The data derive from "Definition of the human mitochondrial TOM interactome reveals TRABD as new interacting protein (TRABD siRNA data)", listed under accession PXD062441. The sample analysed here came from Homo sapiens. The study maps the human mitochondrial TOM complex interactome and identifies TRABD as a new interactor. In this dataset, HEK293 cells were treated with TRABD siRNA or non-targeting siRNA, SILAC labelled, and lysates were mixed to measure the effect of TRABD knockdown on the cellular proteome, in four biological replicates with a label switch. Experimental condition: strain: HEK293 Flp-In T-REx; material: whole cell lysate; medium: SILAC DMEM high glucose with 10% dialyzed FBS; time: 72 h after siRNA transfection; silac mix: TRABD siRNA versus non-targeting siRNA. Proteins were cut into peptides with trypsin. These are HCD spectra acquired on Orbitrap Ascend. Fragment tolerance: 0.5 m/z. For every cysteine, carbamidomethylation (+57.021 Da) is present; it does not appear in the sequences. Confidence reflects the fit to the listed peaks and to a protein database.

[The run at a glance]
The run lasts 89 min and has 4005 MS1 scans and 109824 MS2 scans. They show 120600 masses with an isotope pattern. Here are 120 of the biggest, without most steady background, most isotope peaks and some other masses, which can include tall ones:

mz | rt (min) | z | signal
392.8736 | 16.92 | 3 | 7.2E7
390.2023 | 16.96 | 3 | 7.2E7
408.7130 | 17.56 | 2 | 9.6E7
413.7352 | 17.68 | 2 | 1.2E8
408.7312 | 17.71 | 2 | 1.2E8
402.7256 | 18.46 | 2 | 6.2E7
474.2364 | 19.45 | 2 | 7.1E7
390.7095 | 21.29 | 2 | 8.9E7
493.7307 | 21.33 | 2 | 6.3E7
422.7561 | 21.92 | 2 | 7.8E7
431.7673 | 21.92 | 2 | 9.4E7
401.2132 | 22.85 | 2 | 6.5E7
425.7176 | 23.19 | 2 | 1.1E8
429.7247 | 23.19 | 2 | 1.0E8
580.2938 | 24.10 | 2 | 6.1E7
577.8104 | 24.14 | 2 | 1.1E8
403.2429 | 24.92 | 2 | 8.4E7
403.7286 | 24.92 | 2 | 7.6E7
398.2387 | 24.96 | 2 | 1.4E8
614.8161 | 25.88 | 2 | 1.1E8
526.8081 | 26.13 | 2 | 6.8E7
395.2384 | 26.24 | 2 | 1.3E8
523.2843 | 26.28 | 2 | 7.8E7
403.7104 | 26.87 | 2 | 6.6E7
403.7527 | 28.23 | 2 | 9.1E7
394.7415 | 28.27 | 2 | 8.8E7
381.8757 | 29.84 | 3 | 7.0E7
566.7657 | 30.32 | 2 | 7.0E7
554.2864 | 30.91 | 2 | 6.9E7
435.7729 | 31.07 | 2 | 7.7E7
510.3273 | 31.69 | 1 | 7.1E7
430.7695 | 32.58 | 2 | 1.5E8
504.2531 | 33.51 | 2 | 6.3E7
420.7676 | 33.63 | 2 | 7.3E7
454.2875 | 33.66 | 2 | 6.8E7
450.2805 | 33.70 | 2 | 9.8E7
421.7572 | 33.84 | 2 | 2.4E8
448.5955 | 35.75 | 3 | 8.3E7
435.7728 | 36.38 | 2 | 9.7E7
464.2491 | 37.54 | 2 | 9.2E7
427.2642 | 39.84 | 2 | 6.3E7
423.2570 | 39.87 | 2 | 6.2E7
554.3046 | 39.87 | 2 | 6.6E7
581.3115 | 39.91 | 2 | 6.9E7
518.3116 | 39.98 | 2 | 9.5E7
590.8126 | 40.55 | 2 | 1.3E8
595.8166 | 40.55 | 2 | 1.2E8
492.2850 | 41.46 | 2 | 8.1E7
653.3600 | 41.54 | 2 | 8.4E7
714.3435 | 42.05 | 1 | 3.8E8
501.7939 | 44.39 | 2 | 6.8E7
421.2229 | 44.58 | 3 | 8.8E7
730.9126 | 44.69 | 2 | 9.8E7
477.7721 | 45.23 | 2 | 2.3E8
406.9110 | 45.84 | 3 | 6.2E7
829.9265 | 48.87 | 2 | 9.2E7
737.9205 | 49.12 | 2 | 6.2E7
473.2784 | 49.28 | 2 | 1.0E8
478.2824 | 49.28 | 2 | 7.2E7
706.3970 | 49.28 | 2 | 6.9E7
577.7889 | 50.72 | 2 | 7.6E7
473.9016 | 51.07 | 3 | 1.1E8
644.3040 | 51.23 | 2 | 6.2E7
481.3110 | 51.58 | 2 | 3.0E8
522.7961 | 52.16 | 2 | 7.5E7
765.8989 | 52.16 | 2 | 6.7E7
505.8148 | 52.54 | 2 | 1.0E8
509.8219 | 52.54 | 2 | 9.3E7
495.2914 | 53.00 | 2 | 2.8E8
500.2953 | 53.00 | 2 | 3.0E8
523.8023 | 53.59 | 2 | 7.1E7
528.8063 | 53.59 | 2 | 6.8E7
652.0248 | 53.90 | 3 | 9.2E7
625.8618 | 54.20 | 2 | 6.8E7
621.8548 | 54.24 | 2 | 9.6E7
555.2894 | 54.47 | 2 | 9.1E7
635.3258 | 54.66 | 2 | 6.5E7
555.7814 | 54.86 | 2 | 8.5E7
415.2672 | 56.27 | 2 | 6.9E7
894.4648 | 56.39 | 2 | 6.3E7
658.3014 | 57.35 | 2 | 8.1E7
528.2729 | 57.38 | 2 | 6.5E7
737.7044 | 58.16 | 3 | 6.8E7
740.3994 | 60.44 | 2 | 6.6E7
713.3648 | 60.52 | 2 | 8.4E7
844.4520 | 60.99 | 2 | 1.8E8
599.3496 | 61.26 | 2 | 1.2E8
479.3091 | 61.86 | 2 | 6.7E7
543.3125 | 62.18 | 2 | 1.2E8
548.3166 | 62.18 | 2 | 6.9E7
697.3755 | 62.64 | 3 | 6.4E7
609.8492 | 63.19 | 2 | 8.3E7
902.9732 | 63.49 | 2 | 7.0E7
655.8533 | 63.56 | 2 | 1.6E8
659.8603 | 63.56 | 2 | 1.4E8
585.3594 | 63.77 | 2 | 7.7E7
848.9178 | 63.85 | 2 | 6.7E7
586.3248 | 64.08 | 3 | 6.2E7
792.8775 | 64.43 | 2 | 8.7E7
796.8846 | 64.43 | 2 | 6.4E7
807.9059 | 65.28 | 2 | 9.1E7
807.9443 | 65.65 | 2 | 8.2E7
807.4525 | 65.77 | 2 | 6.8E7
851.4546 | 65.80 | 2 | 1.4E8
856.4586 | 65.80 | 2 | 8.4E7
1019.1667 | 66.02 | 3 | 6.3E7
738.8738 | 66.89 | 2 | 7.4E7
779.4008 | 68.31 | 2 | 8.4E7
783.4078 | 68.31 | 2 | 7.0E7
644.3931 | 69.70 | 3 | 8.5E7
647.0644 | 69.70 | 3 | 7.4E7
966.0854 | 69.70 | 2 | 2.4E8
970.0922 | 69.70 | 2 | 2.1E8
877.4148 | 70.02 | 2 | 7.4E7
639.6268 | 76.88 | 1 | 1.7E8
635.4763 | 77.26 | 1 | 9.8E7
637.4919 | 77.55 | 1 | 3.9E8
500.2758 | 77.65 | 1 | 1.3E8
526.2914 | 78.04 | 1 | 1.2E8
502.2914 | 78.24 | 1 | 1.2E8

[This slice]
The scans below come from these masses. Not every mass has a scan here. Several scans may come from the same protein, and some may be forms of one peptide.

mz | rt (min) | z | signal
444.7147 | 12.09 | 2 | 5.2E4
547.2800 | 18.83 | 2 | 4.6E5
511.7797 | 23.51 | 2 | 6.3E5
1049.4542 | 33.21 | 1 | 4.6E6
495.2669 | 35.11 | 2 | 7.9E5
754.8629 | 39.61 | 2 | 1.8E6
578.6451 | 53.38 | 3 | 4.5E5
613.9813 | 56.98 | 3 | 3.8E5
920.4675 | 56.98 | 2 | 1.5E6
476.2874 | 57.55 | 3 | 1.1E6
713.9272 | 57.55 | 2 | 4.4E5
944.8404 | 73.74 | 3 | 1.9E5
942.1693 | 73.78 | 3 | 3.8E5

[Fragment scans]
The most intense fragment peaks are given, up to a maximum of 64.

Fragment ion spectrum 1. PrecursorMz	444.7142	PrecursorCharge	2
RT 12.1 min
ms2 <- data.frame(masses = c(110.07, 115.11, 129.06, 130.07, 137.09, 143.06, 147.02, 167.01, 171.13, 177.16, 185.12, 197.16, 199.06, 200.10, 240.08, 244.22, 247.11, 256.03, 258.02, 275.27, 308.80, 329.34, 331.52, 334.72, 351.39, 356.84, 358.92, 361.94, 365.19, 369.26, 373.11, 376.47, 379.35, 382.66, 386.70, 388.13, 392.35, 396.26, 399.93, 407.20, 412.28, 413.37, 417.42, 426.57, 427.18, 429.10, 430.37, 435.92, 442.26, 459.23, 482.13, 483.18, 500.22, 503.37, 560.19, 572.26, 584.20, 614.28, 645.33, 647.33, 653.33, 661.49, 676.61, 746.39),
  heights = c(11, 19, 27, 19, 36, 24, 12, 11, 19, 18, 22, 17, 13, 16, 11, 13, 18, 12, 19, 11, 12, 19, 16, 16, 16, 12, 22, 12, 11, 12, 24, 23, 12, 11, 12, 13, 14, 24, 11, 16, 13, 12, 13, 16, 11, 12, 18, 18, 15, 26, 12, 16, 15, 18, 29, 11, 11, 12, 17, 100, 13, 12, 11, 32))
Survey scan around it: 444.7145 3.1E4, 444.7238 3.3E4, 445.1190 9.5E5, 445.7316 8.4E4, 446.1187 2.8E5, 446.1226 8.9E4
Peak identities: a2 115.11; b2 143.06; y1 185.12; b5-H2O 412.28; parent-H2O²⁺ 435.92; y3 459.23; y4 560.19; y5 647.33; y6 746.39
Call: AAVSTNCR(+10.01) (98%)
From: Ribonuclease P protein subunit p30 (RPP30, P78346)

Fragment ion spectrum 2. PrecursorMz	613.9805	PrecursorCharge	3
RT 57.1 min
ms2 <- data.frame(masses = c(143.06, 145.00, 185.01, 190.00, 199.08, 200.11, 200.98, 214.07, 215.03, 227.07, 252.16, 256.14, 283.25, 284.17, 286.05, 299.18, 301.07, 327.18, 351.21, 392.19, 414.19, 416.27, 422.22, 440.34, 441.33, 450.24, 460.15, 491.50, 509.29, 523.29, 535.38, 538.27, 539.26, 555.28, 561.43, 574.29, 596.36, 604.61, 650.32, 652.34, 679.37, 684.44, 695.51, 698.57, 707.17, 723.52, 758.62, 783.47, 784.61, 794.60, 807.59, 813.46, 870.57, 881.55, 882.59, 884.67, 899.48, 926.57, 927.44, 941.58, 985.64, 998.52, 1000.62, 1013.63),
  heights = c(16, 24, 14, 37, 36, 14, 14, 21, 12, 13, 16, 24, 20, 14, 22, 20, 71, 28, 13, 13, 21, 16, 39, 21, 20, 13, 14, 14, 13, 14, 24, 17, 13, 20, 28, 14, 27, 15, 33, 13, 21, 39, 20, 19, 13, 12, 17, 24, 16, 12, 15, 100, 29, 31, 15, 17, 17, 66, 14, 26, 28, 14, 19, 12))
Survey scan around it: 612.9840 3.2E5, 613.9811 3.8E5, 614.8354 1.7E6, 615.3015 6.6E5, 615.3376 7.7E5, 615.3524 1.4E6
Peak identities: y1 185.01; b3 214.07; y2 256.14; a4 299.18; y3 or b4 327.18; y7²⁺ 392.19; b9²⁺ 414.19; y4-H2O or b5-H2O 422.22; y4 or b5 440.34; b6-H2O 509.29; y5-NH3 538.27; y5 555.28; y6 684.44; y7 783.47; y9 1013.63
Call: GVGIISEGNETVEDIAAR(+10.01) (99%)
From: Sodium/potassium-transporting ATPase subunit alpha-1 (ATP1A1, P05023) (or a close relative)

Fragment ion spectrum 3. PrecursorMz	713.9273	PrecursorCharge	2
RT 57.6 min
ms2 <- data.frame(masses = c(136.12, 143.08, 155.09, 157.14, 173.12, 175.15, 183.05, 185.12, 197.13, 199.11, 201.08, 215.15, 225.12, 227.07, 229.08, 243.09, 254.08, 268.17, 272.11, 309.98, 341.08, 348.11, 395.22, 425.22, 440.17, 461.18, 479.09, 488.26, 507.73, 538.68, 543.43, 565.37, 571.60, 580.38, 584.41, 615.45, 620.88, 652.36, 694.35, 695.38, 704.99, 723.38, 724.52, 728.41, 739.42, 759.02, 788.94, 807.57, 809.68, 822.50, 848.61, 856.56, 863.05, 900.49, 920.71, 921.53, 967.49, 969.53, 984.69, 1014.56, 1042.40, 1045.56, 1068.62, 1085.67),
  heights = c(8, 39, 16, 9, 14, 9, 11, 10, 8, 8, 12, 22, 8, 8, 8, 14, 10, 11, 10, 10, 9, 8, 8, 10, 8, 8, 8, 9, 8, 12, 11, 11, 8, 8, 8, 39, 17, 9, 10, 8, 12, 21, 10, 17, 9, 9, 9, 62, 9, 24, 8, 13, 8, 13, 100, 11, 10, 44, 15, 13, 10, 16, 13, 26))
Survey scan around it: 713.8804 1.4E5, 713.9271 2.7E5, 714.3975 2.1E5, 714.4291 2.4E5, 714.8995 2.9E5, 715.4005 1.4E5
Peak identities: y1 155.09; a2 215.15; b2-H2O 225.12; b2 243.09; y2 268.17; b4-H2O 425.22; y9²⁺ or a5 543.43; y5 615.45; parent-H2O²⁺ 704.99; y6 728.41; y7 856.56; y8 984.69; y9-NH3 1068.62; y9 1085.67
Call: ELVTQQLPHLLK(+8.01) (99%)
From: Protein S100-A13 (S100A13, Q99584)

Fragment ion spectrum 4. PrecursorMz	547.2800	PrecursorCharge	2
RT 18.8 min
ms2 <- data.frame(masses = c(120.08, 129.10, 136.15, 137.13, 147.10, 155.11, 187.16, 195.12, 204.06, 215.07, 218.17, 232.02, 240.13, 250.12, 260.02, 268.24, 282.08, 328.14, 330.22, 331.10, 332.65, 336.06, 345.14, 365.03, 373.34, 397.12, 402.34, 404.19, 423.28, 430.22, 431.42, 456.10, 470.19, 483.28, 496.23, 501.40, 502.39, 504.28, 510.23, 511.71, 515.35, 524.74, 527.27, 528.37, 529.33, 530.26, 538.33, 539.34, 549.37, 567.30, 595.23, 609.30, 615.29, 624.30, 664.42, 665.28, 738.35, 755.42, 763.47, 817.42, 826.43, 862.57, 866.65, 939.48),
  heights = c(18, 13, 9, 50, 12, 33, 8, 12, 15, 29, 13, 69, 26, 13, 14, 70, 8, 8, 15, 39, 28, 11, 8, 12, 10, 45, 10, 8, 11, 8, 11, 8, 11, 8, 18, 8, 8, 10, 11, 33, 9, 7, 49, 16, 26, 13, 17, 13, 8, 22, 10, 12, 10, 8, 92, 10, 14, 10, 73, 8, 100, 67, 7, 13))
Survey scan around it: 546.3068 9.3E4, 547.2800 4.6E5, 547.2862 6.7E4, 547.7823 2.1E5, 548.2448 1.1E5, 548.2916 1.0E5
Peak identities: y1-H2O 137.13; y1 155.11; a2 204.06; b2 232.02; y2 268.24; b3 331.10; y6²⁺ 332.65; b4 430.22; y4 or b9²⁺ 470.19; y9²⁺ 511.71; y5 527.27; y5 M+1 528.37; parent-H2O²⁺ 538.33; b5-H2O 549.37; b5 567.30; b6 624.30; y6 664.42; y6 M+1 665.28; y7 763.47; b8 826.43; y8 862.57; b9 939.48
Call: ACVVHGSDLK(+8.01) (99%)
From: Sodium/potassium-transporting ATPase subunit alpha-1 (ATP1A1, P05023) (or a close relative)

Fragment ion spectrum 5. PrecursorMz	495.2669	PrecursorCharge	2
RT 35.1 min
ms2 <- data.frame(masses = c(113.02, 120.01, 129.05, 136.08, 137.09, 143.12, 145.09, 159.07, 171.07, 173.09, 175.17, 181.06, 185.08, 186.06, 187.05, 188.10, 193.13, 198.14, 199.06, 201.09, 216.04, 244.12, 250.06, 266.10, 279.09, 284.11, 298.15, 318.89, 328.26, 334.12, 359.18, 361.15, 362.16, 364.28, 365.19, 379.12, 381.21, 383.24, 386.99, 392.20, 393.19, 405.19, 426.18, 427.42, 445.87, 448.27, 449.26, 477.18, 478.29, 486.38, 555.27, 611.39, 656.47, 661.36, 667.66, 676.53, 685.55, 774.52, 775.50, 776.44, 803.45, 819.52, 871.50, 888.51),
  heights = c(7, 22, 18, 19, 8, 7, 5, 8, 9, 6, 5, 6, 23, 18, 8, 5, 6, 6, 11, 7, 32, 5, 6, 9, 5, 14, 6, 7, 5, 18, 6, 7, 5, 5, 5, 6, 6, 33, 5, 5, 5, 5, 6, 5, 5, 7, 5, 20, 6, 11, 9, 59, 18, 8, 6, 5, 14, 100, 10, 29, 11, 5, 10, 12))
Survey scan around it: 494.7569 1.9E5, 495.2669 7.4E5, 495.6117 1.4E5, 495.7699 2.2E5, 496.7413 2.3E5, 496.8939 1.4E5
Peak identities: Imm-Y 136.08; y1 185.08; b2-H2O 198.14; b2-NH3 199.06; b2 216.04; y2-H2O 266.10; y2 284.11; b3-H2O 361.15; b3 379.12; y3 383.24; b4-NH3 477.18; parent-H2O²⁺ 486.38; y5 611.39; y6 774.52; y6 M+1 775.50; y7-NH3 871.50; y7 888.51
Call: TNYDIVVR(+10.01) (99%)
From: Pumilio homolog 3 (PUM3, Q15397)

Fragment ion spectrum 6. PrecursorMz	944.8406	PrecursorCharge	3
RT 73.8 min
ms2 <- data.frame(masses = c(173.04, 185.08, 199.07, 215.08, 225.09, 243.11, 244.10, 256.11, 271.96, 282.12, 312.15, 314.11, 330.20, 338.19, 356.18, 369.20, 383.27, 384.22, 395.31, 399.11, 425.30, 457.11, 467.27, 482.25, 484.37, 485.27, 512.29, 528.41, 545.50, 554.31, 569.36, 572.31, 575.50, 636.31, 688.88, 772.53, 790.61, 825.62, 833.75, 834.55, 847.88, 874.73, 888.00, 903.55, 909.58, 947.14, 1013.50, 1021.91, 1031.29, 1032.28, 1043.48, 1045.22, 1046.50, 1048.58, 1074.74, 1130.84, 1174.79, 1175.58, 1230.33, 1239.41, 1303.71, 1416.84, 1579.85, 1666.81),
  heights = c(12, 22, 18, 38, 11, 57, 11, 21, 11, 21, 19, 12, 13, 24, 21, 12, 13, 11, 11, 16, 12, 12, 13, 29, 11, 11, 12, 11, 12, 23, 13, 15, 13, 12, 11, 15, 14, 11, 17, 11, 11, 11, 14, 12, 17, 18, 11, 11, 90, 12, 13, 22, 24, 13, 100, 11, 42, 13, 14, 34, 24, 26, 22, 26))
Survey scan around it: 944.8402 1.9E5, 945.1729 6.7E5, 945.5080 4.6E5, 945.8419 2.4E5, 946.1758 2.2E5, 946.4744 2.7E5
Peak identities: a2 215.08; b2-H2O 225.09; b2 243.11; b3-H2O 338.19; b3 356.18; y3 383.27; b4-H2O or y12-H2O³⁺ 467.27; y4 482.25; b4 485.27; b5-H2O 554.31; b5 572.31; b7 772.53; y13²⁺ 790.61; y14²⁺ 833.75; y8 909.58; y16²⁺ 947.14; y18²⁺ 1031.29; y9 1046.50; y19²⁺ 1074.74; y21²⁺ 1174.79; y22-H2O²⁺ 1230.33; y22²⁺ 1239.41; y11 1303.71; y12 or b13 1416.84; y13 1579.85; y14 1666.81
Call: ELLESISPALLSYLQEHAQEVVLDK(+8.01) (99%)
From: Pumilio homolog 3 (PUM3, Q15397)

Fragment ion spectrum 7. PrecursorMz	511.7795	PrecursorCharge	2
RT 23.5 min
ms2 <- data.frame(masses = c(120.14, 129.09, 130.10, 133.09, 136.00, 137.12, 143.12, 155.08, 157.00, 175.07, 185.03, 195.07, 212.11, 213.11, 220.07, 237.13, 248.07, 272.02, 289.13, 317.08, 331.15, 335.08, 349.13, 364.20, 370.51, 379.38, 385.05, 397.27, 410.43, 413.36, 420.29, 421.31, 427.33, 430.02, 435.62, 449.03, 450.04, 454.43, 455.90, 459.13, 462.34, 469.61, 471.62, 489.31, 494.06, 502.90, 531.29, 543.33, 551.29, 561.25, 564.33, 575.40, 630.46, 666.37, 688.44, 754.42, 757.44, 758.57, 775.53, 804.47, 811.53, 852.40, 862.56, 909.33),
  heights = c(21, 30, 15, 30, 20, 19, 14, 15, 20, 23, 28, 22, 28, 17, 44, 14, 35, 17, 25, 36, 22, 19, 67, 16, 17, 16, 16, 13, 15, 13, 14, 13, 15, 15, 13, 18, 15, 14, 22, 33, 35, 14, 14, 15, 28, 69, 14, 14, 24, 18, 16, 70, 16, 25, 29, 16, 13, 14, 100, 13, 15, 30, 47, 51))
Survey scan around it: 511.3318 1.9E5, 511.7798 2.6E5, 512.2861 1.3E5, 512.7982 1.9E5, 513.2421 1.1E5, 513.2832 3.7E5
Peak identities: a1 133.09; y1 155.08; y2 212.11; a2 220.07; b2 248.07; b3-H2O 317.08; b3 335.08; y3 349.13; y4 462.34; parent-H2O²⁺ 502.90; b5-H2O 543.33; b5 561.25; y5 575.40; y6 688.44; y7 775.53; b7 811.53; y8 862.56
Call: CSSILLHGK(+8.01) (99%)
From: Sodium/potassium-transporting ATPase subunit alpha-1 (ATP1A1, P05023)

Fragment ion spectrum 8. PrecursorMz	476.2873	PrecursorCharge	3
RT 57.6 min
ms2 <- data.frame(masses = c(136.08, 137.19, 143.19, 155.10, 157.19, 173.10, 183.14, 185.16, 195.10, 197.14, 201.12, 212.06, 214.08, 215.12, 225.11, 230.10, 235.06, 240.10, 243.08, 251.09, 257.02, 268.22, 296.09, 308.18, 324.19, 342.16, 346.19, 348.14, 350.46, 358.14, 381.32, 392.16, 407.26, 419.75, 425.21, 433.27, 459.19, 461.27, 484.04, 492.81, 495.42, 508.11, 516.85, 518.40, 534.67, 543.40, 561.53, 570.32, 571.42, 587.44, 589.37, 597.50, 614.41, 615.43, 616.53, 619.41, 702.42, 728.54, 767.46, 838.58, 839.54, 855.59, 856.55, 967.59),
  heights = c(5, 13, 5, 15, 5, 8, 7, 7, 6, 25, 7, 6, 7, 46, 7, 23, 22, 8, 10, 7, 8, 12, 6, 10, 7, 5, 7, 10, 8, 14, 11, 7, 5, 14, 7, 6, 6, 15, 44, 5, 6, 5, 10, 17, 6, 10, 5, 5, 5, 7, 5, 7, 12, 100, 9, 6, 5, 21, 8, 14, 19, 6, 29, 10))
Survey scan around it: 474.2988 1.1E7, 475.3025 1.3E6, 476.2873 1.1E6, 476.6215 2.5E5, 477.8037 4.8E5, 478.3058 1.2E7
The same neutral mass as scan 3, at another charge and at about the same time. Recurring here: scan 3's b2, y1, y2, y5, y6 and y7.
Peak identities: y1-H2O 137.19; y1 155.10; a2 215.12; b2-H2O 225.11; b2 243.08; y2 268.22; y5²⁺ 308.18; b3-H2O 324.19; b3 342.16; y3 381.32; b4-H2O 425.21; y8²⁺ 492.81; y4 518.40; y9²⁺ 543.40; y5-H2O 597.50; y5 615.43; y5 M+1 616.53; y6 728.54; y7-NH3 839.54; y7 856.55; y8-NH3 967.59
Call: ELVTQQLPHLLK(+8.01) (99%)
From: Protein S100-A13 (S100A13, Q99584)

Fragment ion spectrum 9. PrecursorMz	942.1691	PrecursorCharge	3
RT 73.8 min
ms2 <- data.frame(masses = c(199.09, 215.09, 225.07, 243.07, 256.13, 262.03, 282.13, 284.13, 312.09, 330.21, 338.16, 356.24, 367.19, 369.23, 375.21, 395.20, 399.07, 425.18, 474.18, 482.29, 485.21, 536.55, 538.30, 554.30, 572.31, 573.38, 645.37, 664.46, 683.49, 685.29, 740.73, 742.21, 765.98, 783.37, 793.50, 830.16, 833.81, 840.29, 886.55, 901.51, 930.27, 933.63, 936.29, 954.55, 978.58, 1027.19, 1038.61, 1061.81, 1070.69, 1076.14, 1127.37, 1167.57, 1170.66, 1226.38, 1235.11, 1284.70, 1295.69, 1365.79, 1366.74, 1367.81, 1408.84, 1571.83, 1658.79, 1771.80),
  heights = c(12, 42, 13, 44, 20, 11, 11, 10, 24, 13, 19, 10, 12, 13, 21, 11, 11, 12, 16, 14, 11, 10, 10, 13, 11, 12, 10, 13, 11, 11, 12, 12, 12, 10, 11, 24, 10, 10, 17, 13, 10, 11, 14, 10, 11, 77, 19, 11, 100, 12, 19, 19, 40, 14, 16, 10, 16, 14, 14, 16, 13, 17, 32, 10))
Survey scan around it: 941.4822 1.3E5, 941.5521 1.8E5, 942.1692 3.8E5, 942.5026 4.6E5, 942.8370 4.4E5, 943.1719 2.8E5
Compared with scan 6, this peptide measures about 8.01 Da lighter. Recurring here: scan 6's b2, b3, b4 and b5. Moved by the same mass: scan 6's y3 to 375.21, y4 to 474.18, y8 to 901.51, y9 to 1038.61, y11 to 1295.69.
Peak identities: a2 215.09; b2-H2O 225.07; b2 243.07; y2 262.03; b3-H2O 338.16; b3 356.24; y3 375.21; y4 474.18; b4 485.21; b5-H2O 554.30; b5 572.31; y5 573.38; y14²⁺ 830.16; y15²⁺ 886.55; y8 901.51; parent-H2O³⁺ 936.29; y17²⁺ 978.58; y18²⁺ 1027.19; y9 1038.61; y19²⁺ 1070.69; y20²⁺ 1127.37; y10 1167.57; y21²⁺ 1170.66; y22²⁺ 1235.11; y11 1295.69; y12 1408.84; y13 1571.83; y14 1658.79; y15 1771.80
Call: ELLESISPALLSYLQEHAQEVVLDK (99%)
From: Pumilio homolog 3 (PUM3, Q15397)

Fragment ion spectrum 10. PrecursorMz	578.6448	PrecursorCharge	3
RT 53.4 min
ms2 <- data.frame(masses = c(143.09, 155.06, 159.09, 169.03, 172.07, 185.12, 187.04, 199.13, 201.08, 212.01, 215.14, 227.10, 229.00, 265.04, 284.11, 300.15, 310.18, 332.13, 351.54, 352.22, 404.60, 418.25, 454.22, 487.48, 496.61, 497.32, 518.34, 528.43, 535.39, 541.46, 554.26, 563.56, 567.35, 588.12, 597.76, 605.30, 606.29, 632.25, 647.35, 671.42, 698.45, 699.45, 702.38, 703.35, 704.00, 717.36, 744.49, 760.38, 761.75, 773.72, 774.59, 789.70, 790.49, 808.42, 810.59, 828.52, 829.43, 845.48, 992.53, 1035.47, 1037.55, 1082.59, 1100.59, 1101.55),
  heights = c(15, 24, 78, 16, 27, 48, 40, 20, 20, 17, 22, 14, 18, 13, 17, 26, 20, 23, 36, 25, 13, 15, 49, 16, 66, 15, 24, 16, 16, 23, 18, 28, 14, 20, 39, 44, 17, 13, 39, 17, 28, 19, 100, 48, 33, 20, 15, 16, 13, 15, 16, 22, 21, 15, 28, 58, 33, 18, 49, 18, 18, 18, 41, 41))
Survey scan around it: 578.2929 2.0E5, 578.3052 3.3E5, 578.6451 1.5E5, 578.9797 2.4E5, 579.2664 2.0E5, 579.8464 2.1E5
Peak identities: y1 185.12; a2 187.04; y3²⁺ 199.13; b2 215.14; a3 300.15; b3-H2O 310.18; y8²⁺ 496.61; y9²⁺ 554.26; y10²⁺ 597.76; y11²⁺ 647.35; y5 671.42; y12²⁺ 704.00; y13²⁺ 760.38; y6 808.42; y8 992.53
Call: LTIIVSDPSHCNVLR(+10.01) (99%)
From: Ribonuclease P protein subunit p30 (RPP30, P78346)

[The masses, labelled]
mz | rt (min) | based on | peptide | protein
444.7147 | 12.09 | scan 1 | AAVSTNCR(+10.01) | RPP30
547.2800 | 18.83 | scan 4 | ACVVHGSDLK(+8.01) | ATP1A1 (or a close relative)
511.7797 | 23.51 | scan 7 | CSSILLHGK(+8.01) | ATP1A1
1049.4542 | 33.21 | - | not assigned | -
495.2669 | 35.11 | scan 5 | TNYDIVVR(+10.01) | PUM3
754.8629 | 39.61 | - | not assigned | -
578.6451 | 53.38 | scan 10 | LTIIVSDPSHCNVLR(+10.01) | RPP30
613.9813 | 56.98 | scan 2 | GVGIISEGNETVEDIAAR(+10.01) | ATP1A1 (or a close relative)
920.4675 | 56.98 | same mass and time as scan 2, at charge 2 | GVGIISEGNETVEDIAAR(+10.01) | ATP1A1 (or a close relative)
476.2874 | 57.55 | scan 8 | ELVTQQLPHLLK(+8.01) | S100A13
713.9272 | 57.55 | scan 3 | ELVTQQLPHLLK(+8.01) | S100A13
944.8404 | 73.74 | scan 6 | ELLESISPALLSYLQEHAQEVVLDK(+8.01) | PUM3
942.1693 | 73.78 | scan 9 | ELLESISPALLSYLQEHAQEVVLDK | PUM3

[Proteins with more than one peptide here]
- Scans 1 and 10: 2 peptides of Ribonuclease P protein subunit p30 (RPP30, P78346). These scans cover residues 77-91 and 219-226 of its 268 residues.
- Scans 2, 4 and 7: 3 peptides of Sodium/potassium-transporting ATPase subunit alpha-1 (ATP1A1, P05023). These scans cover residues 518-526, 630-647 and 662-671 of its 1023 residues. 2 of the peptides could also come from a close relative.
- Scans 5, 6 and 9: 2 peptides of Pumilio homolog 3 (PUM3, Q15397). These scans cover residues 130-137 and 481-505 of its 648 residues.